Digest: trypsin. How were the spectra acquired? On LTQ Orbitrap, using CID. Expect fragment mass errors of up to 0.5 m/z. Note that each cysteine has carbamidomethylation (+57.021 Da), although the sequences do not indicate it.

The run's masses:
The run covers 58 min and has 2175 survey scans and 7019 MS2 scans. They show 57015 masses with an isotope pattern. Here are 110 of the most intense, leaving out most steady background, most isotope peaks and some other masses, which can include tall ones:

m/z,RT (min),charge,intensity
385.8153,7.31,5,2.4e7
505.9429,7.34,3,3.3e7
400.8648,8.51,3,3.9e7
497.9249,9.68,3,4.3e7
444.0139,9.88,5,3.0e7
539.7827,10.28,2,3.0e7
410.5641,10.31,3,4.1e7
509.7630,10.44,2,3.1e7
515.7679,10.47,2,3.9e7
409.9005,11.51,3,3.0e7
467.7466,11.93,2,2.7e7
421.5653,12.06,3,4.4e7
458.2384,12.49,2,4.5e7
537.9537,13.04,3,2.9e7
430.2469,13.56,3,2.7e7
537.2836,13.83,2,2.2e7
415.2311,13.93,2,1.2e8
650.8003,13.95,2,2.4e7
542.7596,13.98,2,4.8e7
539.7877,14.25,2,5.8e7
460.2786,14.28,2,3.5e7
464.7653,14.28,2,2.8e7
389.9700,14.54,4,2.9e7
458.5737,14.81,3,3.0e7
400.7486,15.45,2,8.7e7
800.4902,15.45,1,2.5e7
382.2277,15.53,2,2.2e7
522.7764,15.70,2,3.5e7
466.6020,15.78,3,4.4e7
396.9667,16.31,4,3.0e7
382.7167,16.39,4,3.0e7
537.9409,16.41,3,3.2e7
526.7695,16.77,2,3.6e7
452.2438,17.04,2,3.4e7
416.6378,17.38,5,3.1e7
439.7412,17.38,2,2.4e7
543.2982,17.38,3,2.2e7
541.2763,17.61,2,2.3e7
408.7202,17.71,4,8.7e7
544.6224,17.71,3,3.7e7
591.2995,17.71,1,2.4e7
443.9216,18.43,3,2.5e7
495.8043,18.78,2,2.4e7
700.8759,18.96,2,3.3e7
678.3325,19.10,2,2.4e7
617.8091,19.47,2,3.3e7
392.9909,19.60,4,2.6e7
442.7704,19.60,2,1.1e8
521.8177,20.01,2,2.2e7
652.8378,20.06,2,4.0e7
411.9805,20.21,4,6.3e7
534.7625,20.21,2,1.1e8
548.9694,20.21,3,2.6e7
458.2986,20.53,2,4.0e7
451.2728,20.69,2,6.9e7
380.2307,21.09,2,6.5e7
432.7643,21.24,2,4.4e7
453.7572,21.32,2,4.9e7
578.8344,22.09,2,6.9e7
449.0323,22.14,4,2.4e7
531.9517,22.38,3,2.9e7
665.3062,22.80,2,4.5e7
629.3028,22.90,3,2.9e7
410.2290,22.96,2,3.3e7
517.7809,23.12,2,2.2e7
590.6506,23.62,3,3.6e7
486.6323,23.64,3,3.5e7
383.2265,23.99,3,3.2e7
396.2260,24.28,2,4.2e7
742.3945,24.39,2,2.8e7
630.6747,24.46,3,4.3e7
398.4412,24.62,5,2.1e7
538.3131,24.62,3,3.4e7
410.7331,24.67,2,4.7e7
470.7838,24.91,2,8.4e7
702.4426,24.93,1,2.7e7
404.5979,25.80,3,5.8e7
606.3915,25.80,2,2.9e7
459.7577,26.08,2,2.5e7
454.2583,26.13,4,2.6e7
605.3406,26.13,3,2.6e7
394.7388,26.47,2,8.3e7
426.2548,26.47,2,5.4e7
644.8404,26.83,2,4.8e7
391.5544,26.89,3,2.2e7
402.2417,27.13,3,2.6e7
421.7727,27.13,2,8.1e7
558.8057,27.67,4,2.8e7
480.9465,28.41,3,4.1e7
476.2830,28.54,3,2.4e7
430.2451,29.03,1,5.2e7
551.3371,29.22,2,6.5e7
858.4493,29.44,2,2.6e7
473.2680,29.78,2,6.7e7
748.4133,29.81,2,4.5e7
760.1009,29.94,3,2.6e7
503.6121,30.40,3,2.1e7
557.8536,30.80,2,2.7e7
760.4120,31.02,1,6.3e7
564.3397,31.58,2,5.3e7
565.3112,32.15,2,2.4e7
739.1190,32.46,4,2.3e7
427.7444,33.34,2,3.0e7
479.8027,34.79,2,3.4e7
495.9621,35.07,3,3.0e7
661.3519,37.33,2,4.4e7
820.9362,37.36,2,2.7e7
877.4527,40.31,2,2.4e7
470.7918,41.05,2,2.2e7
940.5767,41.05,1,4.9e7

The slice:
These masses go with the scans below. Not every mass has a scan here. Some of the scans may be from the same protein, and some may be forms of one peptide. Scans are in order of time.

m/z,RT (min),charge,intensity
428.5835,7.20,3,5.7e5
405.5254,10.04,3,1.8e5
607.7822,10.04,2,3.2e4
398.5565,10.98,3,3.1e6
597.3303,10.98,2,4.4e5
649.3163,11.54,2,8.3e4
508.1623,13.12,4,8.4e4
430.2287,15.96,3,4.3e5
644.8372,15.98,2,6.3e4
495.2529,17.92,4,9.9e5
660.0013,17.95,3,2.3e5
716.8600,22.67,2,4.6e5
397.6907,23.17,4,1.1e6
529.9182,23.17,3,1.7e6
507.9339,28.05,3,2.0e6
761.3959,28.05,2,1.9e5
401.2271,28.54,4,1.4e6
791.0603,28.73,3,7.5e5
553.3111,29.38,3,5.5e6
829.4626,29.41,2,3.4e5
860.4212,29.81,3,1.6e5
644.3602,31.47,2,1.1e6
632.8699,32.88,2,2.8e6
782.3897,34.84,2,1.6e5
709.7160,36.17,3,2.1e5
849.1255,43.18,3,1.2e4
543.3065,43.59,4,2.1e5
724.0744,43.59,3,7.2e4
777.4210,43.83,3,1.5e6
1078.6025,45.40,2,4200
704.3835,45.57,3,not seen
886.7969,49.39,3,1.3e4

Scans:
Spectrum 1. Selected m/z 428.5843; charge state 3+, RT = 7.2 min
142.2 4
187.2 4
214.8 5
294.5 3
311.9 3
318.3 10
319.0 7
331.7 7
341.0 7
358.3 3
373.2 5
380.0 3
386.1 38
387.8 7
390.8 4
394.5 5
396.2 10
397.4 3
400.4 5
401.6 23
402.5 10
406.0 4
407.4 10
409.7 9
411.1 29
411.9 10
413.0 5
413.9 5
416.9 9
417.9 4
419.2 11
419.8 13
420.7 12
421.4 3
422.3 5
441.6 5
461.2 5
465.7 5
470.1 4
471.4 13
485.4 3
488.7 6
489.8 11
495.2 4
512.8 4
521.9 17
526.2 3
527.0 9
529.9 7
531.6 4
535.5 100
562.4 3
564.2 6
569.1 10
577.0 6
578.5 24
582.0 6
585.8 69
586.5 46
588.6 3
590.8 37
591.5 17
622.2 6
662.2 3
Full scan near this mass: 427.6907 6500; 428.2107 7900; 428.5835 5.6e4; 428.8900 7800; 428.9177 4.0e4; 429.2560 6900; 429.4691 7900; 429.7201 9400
Best match: LTGRPHGVYRK, strong
Labelled peaks:
535.5 → y9++
585.8 → y10++
409.7 → b8++

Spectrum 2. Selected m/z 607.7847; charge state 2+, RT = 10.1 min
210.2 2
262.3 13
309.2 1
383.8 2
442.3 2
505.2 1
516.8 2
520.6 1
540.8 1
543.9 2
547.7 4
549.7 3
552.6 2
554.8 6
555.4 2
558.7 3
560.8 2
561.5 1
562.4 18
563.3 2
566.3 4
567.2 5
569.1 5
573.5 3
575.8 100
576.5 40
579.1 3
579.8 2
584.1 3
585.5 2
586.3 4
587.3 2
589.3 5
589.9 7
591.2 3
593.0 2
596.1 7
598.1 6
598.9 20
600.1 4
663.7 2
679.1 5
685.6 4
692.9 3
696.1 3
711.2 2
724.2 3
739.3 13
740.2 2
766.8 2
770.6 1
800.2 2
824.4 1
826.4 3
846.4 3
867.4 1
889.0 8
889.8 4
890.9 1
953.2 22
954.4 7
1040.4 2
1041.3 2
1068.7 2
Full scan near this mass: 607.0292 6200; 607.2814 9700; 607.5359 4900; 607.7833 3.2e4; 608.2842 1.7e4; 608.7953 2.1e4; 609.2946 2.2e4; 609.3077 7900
Best match: M[Oxidation]GFGSTRAESR, strong
Labelled peaks:
953.2 → b9
598.9 → parent-H2O++
262.3 → y2
846.4 → y8-NH3
579.1 → b6-H2O
1040.4 → b10
1041.3 → b10 isotope

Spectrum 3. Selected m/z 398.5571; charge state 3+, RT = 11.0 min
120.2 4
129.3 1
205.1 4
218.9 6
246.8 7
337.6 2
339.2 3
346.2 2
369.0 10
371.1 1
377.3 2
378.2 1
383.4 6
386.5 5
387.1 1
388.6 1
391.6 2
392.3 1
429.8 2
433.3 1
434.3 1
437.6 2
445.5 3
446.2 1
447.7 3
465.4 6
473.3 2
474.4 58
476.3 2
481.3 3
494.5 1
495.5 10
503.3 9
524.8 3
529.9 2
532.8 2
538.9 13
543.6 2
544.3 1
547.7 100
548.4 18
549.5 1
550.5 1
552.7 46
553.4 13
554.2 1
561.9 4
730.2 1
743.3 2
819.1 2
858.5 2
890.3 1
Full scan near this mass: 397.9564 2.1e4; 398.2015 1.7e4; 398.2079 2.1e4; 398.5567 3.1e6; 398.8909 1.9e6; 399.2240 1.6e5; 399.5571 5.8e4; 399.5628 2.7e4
Best match: VFKSTQKAVDA, very strong
Labelled peaks:
547.7 → y10++
474.4 → y9++
552.7 → b10++
538.9 → y10-H2O++ or y10-NH3++
495.5 → b9++
369.0 → b10+++
503.3 → y5
246.8 → b2
218.9 → a2
445.5 → b8++

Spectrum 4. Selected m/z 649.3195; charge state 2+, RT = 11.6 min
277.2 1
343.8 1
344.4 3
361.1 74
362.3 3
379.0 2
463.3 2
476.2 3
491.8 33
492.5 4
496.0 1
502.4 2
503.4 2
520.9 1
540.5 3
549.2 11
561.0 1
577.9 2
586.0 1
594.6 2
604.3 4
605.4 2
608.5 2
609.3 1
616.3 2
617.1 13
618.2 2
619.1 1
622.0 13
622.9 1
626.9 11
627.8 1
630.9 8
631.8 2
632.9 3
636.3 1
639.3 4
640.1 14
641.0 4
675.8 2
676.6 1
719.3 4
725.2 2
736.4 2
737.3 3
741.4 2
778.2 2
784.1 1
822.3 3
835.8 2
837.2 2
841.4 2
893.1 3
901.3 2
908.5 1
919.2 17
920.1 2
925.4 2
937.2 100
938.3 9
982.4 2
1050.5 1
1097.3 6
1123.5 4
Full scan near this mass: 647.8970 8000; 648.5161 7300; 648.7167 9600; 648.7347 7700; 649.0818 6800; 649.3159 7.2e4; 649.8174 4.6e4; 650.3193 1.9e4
Best match: unknown

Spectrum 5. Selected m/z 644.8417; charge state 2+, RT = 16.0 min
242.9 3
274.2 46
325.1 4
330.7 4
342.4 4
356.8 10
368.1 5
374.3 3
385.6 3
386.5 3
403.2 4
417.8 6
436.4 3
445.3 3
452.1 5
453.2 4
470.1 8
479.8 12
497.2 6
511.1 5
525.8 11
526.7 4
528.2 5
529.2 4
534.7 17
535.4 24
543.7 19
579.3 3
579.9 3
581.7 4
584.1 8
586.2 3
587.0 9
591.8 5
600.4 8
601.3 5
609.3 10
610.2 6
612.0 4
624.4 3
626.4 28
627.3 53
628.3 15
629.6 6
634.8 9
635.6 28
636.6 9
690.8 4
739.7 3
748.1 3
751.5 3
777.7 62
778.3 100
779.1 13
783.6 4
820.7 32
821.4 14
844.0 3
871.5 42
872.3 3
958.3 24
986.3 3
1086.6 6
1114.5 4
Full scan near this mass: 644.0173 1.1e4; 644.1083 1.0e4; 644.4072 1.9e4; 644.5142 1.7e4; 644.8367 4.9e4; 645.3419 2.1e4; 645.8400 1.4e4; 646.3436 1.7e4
Best match: AMQSPESIAAKR, very strong
Labelled peaks:
627.3 → b6-NH3 or y6-H2O
871.5 → y8
626.4 → b6-H2O
635.6 → parent-H2O++
958.3 → y9 or a10
543.7 → y10++
479.8 → y9++
609.3 → y11++
600.4 → y11-H2O++
497.2 → b5-H2O
1114.5 → b11
872.3 → y8 isotope
986.3 → b10
445.3 → y4
436.4 → y8++
374.3 → y3

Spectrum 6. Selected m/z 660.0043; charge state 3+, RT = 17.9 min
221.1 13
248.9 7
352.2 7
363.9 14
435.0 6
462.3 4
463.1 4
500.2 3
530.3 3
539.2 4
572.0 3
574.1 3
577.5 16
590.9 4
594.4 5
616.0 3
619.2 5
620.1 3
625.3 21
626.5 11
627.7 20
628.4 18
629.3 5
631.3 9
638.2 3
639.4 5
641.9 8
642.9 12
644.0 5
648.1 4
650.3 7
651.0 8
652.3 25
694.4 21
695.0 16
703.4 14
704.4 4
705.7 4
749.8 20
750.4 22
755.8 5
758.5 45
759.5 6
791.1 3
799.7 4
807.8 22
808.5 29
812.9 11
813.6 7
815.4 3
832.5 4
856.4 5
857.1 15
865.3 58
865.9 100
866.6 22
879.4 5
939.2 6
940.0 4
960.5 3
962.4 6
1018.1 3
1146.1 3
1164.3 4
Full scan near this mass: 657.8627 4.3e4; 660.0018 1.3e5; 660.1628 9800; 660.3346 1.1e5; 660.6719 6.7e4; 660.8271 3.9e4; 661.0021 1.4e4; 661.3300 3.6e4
Best match: TFDPENQRSIDKVDSVK, very strong
Labelled peaks:
865.9 → y15++
652.3 → b11++
807.8 → y14++
750.4 → y13-H2O++
695.0 → y12++
577.5 → y15+++
363.9 → b3
221.1 → a2
939.2 → y16++
832.5 → b7
815.4 → b7-NH3
574.1 → y10++

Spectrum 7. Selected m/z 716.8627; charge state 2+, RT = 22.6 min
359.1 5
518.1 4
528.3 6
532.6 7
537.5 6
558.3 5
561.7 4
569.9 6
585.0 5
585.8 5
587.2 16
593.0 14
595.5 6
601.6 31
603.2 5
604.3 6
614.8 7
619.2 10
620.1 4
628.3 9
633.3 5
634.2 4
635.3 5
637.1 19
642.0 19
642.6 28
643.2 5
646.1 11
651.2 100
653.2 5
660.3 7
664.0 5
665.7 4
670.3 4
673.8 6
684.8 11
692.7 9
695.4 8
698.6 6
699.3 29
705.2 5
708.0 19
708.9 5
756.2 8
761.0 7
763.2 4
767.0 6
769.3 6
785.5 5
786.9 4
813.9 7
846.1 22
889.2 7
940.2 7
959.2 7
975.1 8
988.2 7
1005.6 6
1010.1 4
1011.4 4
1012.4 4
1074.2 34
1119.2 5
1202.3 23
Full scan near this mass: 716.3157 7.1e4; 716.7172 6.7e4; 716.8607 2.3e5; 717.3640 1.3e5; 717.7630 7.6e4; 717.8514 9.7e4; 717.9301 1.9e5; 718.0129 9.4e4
Best match: GQKGM[Oxidation]QAEEVQVI, very strong
Labelled peaks:
651.2 → b12++
1074.2 → b10
601.6 → b11++
1202.3 → b11
846.1 → b8
587.2 → y5
646.1 → b6
975.1 → b9
769.3 → y7-H2O
359.1 → y3
1119.2 → y10
518.1 → b5

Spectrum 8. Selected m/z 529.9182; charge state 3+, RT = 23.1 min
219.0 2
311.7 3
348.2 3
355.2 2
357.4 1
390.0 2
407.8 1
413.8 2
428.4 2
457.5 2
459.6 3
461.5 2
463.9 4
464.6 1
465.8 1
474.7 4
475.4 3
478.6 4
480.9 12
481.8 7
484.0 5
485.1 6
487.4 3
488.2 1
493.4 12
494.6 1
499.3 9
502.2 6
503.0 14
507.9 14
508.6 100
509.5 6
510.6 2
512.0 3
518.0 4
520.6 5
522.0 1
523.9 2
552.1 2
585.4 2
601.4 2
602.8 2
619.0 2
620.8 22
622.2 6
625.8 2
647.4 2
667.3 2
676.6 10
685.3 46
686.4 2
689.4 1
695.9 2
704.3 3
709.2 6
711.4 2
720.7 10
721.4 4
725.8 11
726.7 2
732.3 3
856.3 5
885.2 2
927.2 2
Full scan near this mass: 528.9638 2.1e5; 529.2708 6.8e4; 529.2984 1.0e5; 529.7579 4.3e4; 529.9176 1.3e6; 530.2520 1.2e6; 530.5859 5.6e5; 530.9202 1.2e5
Best match: M[Oxidation]AEANKAFSHYRF, very strong
Labelled peaks:
685.3 → y11++
620.8 → y10++
480.9 → y12+++
676.6 → y11-H2O++ or y11-NH3++
720.7 → y12++
622.2 → y4
709.2 → y5
485.1 → y3
856.3 → y6
732.3 → b7
348.2 → b3
585.4 → y9++
219.0 → b2
552.1 → b10++

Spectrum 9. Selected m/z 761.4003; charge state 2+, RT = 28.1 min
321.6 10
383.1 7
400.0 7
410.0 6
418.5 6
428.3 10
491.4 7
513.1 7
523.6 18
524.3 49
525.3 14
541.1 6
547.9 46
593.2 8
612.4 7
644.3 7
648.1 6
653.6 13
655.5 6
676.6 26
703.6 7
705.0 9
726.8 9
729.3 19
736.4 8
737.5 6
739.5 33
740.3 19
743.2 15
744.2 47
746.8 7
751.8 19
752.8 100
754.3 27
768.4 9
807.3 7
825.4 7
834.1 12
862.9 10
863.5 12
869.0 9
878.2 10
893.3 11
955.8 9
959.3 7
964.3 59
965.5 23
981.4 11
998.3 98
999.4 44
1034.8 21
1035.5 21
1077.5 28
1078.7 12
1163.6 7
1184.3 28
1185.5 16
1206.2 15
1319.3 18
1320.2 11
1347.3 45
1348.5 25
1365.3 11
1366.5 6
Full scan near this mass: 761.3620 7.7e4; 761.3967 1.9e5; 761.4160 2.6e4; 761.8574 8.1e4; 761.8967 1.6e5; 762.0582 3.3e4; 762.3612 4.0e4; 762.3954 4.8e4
Best match: LGGAEIARTEWYR, very strong
Labelled peaks:
998.3 → b10
964.3 → y7-NH3
524.3 → y3
547.9 → y8++
1347.3 → b12
999.4 → b10 isotope
1184.3 → b11
1077.5 → y8-NH3
754.3 → y5
965.5 → y7-NH3 isotope
525.3 → y3 isotope
893.3 → y6-NH3
981.4 → y7
768.4 → b8
705.0 → y12++
400.0 → a5
513.1 → a6
410.0 → b5-H2O
541.1 → b6

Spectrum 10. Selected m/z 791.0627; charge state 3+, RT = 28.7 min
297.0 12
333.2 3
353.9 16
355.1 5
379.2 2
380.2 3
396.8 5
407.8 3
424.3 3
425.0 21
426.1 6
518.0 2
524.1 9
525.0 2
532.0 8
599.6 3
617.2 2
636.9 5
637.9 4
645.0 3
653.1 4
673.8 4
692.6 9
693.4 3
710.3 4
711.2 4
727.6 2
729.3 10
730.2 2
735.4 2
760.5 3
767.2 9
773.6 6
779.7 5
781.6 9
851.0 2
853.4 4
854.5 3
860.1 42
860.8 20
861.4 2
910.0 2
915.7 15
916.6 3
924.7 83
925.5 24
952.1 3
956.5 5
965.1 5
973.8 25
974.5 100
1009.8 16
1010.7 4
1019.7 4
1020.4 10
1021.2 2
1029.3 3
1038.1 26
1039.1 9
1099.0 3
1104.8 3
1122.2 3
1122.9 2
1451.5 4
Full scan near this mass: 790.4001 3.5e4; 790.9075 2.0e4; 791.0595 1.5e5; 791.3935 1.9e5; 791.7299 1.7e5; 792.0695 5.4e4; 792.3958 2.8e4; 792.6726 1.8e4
Best match: FGFAPGM[Oxidation]FDPTHGRMLFWIK, strong
Labelled peaks:
974.5 → y16++
353.9 → y5++
297.0 → y4++
853.4 → b8-H2O
645.0 → y10++
854.5 → b8-H2O isotope

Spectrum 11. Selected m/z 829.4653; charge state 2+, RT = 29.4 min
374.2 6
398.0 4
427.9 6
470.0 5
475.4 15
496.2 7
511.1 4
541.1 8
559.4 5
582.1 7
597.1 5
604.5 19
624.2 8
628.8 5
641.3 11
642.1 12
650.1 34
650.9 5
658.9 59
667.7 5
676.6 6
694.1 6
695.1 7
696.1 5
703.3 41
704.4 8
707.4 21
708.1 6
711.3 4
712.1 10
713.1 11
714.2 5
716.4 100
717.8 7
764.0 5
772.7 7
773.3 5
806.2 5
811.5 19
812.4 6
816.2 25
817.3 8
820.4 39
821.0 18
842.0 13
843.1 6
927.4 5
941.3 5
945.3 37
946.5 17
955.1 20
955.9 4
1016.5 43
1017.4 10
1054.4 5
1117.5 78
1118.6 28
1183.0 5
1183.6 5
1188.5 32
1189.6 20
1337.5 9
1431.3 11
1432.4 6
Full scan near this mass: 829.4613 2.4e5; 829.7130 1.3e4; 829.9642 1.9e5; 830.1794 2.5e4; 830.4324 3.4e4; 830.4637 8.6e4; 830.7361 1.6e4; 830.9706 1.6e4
Best match: VFLM[Oxidation]PVGSVAGIAPGAR, strong
Labelled peaks:
703.3 → b6
820.4 → parent-H2O++
650.1 → y14++
604.5 → b5
811.5 → y9
641.3 → y7
712.1 → y8
1337.5 → b14-H2O
704.4 → b6 isotope
624.2 → y7-NH3
812.4 → y9 isotope
1054.4 → y12

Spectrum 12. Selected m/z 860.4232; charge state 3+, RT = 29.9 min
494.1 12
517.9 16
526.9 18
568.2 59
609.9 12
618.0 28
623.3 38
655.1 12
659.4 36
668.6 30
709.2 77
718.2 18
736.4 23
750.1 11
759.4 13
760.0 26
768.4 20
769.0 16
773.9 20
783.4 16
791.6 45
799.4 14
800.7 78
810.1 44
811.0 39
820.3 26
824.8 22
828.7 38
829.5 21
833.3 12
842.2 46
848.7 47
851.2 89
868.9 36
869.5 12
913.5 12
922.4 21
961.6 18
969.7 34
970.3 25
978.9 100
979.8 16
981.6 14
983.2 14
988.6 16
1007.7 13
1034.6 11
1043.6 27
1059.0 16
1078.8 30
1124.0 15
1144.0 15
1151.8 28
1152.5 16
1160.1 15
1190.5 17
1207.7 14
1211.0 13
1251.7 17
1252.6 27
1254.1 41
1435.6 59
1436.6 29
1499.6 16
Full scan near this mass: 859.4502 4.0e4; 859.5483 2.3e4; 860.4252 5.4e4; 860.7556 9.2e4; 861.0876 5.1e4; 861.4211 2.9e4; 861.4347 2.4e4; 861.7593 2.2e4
Best match: TVDLPETPKAAAQNMNVFSASMEK, very weak
Labelled peaks:
1043.6 → b20++
526.9 → b10++
1190.5 → y22++
1152.5 → b22++
981.6 → b9
799.4 → y7
494.1 → y4
1034.6 → b10-H2O or b20-H2O++

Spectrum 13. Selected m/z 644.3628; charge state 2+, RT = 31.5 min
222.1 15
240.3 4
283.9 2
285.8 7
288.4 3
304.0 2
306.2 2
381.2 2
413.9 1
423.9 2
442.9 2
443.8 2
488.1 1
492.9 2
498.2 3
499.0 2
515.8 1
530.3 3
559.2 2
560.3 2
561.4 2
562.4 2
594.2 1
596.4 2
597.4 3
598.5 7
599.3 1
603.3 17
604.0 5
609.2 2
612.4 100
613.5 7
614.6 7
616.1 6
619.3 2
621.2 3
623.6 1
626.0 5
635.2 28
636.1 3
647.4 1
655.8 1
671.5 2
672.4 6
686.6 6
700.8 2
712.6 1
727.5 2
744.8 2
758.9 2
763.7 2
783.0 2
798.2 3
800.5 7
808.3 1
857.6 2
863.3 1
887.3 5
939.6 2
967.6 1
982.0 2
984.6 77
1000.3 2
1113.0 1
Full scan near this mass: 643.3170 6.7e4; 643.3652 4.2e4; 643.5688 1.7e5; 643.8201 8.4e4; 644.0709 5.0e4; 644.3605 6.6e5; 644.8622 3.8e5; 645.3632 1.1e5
Best match: unknown

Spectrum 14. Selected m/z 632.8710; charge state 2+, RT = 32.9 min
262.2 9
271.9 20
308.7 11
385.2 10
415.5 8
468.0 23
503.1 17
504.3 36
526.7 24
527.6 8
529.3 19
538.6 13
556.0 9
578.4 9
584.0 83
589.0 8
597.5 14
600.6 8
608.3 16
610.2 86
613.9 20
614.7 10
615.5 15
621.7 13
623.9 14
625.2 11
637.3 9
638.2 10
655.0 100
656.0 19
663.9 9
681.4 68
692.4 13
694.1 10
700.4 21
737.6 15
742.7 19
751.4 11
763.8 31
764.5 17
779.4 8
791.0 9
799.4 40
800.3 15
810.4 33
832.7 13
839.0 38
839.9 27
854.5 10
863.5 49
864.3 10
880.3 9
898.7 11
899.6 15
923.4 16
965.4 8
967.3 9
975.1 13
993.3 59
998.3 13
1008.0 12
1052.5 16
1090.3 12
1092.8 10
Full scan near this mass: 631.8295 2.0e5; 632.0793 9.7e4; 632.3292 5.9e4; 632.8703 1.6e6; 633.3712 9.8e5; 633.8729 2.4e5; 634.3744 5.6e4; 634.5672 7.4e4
Best match: unidentified

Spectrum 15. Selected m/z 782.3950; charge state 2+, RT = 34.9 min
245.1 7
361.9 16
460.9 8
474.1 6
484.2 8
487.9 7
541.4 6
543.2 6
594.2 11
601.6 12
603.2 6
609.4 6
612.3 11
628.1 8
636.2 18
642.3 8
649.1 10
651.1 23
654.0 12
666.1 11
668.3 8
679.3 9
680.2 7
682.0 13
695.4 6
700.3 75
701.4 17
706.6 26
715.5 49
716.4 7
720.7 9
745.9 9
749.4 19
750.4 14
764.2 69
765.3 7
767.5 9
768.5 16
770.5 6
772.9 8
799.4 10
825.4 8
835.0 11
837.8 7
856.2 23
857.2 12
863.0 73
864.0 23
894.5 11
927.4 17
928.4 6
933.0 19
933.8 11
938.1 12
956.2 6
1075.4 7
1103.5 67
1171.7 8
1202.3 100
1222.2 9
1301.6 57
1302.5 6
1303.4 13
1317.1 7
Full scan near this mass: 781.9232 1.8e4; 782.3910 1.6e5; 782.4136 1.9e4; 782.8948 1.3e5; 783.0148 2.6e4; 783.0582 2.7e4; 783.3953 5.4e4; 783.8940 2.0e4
Best match: GM[Oxidation]GLLCSQAAAQGKR, strong
Labelled peaks:
612.3 → y6-H2O
1171.7 → y11-H2O
541.4 → y5-H2O
695.4 → b14++

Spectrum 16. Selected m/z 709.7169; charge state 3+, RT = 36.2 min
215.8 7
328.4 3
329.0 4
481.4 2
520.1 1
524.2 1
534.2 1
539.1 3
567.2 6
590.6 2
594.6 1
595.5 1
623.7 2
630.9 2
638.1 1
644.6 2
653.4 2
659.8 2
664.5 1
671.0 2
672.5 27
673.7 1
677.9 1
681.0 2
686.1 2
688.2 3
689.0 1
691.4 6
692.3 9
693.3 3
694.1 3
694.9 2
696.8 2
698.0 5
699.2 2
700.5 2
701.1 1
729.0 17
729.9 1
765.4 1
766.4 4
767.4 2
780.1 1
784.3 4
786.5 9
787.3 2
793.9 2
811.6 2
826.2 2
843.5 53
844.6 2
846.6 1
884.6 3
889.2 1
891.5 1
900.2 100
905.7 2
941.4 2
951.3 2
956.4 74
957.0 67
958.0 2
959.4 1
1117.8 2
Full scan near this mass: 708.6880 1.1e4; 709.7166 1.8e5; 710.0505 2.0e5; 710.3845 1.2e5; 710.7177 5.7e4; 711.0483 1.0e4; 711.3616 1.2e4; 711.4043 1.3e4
Best match: SQIINDLPLGRNM[Oxidation]EELIR, very strong
Labelled peaks:
900.2 → y15++
956.4 → y16++
843.5 → y14++
672.5 → y11++
729.0 → y12++
786.5 → y13++
215.8 → b2
567.2 → y9++
784.3 → b7
329.0 → b3
671.0 → b6

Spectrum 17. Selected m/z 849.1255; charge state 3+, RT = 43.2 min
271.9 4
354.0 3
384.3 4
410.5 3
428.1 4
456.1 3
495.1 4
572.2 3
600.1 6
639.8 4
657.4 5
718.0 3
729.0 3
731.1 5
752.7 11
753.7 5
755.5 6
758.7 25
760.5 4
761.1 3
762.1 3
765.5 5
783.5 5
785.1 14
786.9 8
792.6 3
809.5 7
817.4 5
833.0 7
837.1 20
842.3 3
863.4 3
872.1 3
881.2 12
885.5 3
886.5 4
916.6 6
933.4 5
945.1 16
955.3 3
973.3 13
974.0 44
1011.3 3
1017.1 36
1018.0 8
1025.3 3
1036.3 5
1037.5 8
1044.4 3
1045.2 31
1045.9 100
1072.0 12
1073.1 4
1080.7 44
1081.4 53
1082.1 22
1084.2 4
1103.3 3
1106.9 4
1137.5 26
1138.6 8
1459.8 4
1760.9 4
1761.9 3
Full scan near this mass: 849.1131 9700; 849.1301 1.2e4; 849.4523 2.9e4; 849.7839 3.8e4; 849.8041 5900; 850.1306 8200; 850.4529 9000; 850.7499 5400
Best match: TGLIAGSGGASTLNQMEALDILREK, very strong
Labelled peaks:
1045.9 → y20++
1081.4 → y21++
1017.1 → y19++
1137.5 → y22++
758.7 → y22+++
837.1 → y14++
945.1 → y17++
785.1 → b10
973.3 → b12 or y18++
1072.0 → y21-H2O++
881.2 → y15++
752.7 → y22-H2O+++
786.9 → y13++
916.6 → y16++
600.1 → b7
657.4 → b8
271.9 → b3
495.1 → b6-H2O
1760.9 → y15
886.5 → y7
1761.9 → y15 isotope
456.1 → b5
955.3 → b12-H2O

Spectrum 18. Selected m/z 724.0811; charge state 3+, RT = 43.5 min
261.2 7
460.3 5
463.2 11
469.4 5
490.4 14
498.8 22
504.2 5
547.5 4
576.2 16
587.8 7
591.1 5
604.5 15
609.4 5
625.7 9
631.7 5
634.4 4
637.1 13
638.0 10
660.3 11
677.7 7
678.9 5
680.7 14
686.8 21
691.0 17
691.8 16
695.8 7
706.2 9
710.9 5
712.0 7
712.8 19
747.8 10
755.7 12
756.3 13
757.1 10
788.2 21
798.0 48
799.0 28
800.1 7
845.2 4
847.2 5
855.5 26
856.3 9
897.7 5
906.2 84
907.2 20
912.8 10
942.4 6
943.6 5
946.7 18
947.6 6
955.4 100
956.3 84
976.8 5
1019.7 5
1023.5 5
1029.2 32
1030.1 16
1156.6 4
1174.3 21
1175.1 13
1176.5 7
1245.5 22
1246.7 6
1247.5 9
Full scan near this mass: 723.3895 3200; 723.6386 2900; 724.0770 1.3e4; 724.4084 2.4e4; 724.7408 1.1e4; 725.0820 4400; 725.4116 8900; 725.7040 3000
Best match: IFVTDTILRDAHQSLLATR, strong
Labelled peaks:
955.4 → y17++
906.2 → y16++
798.0 → y14++
1029.2 → y18++
855.5 → y15++
1245.5 → b11
498.8 → y9++ or y13+++
788.2 → y7
691.0 → y12++
576.2 → b5
604.5 → y16+++
756.3 → b13++
660.3 → y6
463.2 → y8++
912.8 → b16++
261.2 → b2
587.8 → b10++
1246.7 → b11 isotope
460.3 → y4
1156.6 → b10-H2O
634.4 → y11++

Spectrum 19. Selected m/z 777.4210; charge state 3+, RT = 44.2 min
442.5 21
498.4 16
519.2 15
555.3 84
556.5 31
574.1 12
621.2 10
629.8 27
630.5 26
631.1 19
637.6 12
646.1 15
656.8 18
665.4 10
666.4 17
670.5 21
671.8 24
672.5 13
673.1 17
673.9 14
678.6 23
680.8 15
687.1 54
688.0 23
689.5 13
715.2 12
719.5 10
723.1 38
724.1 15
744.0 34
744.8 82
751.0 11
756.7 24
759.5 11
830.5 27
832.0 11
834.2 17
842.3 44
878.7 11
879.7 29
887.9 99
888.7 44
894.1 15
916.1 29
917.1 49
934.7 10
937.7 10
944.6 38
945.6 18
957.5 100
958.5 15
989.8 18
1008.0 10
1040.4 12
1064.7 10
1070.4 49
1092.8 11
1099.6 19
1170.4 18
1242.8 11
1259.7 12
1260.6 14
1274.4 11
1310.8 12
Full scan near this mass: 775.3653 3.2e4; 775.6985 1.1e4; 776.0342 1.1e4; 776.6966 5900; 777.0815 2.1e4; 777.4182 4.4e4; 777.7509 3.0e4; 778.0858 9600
Best match: ANEIDRKWFVIDATDIPLGR selected as M+1, strong
Source protein: Large ribosomal subunit protein uL13 (rplM, A0A2T5IHD5)
Labelled peaks:
957.5 → y9
887.9 → b15++
555.3 → y5
744.8 → b12++
687.1 → b11++
1070.4 → y10
842.3 → y8
944.6 → b16++
556.5 → y5 isotope
830.5 → b14++
630.5 → b10++
670.5 → y6
894.1 → y15++
958.5 → y9 isotope
1259.7 → b10
1008.0 → y17++

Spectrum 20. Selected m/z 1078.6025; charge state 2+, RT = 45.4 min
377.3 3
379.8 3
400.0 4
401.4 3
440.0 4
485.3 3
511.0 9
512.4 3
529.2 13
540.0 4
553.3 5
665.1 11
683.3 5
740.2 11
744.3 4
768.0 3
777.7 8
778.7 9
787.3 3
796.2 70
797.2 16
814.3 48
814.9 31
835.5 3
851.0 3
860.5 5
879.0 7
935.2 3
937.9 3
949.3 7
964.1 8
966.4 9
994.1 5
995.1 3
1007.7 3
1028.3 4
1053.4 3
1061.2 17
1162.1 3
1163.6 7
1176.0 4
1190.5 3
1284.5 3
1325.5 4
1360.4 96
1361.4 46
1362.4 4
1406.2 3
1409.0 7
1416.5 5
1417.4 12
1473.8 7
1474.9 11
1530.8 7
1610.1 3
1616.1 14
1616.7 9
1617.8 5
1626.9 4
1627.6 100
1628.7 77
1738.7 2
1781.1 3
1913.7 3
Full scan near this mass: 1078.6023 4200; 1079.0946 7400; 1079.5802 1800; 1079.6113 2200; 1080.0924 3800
Best match: AIGWAIALAVHGAGQQRPPSR, strong
Labelled peaks:
1360.4 → y13
796.2 → b8
1361.4 → y13 isotope
797.2 → b8 isotope
740.2 → y6
665.1 → b7-H2O
966.4 → b10
1473.8 → y14
683.3 → b7
1416.5 → b15
400.0 → a4
1190.5 → y11
1053.4 → y10

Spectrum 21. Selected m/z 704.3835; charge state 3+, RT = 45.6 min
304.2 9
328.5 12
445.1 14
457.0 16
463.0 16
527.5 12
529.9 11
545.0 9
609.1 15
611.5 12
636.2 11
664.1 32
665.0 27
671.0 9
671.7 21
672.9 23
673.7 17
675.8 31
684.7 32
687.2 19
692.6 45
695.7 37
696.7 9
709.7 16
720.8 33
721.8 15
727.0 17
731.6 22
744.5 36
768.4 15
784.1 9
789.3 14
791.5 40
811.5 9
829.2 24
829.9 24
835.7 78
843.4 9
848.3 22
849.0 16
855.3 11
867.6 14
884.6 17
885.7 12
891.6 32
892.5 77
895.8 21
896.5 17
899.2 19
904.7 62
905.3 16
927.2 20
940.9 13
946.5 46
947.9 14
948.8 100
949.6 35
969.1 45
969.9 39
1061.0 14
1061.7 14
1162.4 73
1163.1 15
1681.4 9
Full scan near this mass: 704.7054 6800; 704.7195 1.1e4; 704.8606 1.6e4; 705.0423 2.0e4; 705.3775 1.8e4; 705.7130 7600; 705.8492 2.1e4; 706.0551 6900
Against scan 16, this peptide measures about 16.00 Da lighter. Shifted by that mass, divided by the ion's charge: that scan's y11++ to 664.1, y12++ to 720.8, y14++ to 835.7, y16++ to 948.8.
Best match: SQIINDLPLGRNMEELIR, very strong
Labelled peaks:
948.8 → y16++
835.7 → y14++
904.7 → y7
969.1 → b17++
791.5 → b14++
720.8 → y12++
664.1 → y11++
675.8 → y17+++
727.0 → b13++

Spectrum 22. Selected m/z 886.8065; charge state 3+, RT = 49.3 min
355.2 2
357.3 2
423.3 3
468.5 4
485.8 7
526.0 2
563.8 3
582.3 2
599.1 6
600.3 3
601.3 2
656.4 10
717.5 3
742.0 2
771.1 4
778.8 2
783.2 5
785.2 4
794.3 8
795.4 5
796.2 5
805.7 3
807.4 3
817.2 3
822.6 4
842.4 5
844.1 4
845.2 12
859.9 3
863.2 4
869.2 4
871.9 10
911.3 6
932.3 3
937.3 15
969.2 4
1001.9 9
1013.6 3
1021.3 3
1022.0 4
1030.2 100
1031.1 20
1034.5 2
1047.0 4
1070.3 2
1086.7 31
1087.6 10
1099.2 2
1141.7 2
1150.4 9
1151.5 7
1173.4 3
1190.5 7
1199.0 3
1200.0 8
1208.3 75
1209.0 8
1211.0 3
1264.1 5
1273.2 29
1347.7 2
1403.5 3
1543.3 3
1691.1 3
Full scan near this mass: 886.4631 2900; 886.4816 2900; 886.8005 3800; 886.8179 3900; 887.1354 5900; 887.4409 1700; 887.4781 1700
Best match: IEDQLGELAVYDGLKSFYNLKNK selected as M+1, strong
Source protein: Enolase (eno, A0A2T5IN80)
Labelled peaks:
1030.2 → y18++
1208.3 → y21++
1086.7 → y19++
937.3 → y16++
845.2 → y14++
871.9 → y15-NH3++ or y15-H2O++
656.4 → y11++
1001.9 → y17++
1150.4 → y20++
599.1 → b5
969.2 → b9
785.2 → b7
1403.5 → b13

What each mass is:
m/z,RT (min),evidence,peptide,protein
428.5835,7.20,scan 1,LTGRPHGVYRK,-
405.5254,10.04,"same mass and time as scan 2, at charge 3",M[Oxidation]GFGSTRAESR,-
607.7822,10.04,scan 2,M[Oxidation]GFGSTRAESR,-
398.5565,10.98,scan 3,VFKSTQKAVDA,-
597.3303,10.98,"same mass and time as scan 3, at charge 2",VFKSTQKAVDA,-
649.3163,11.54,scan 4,unknown,-
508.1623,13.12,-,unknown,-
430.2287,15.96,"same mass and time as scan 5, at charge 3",AMQSPESIAAKR,-
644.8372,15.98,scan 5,AMQSPESIAAKR,-
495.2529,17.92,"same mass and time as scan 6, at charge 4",TFDPENQRSIDKVDSVK,-
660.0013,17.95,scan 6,TFDPENQRSIDKVDSVK,-
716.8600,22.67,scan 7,GQKGM[Oxidation]QAEEVQVI,-
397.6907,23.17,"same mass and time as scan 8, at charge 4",M[Oxidation]AEANKAFSHYRF,-
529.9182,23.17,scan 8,M[Oxidation]AEANKAFSHYRF,-
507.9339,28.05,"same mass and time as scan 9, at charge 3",LGGAEIARTEWYR,-
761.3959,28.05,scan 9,LGGAEIARTEWYR,-
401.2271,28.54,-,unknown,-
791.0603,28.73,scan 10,FGFAPGM[Oxidation]FDPTHGRMLFWIK,-
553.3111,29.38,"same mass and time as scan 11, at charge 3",VFLM[Oxidation]PVGSVAGIAPGAR,-
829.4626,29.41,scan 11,VFLM[Oxidation]PVGSVAGIAPGAR,-
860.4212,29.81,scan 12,TVDLPETPKAAAQNMNVFSASMEK (only a guess),-
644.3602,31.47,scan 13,unknown,-
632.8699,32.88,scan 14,unknown,-
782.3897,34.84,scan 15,GM[Oxidation]GLLCSQAAAQGKR,-
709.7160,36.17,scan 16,SQIINDLPLGRNM[Oxidation]EELIR,-
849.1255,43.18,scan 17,TGLIAGSGGASTLNQMEALDILREK,-
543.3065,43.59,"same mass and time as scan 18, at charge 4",IFVTDTILRDAHQSLLATR,-
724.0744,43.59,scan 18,IFVTDTILRDAHQSLLATR,-
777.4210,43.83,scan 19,ANEIDRKWFVIDATDIPLGR selected as M+1,rplM
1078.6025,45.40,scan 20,AIGWAIALAVHGAGQQRPPSR,-
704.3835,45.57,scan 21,SQIINDLPLGRNMEELIR,-
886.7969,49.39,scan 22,IEDQLGELAVYDGLKSFYNLKNK selected as M+1,eno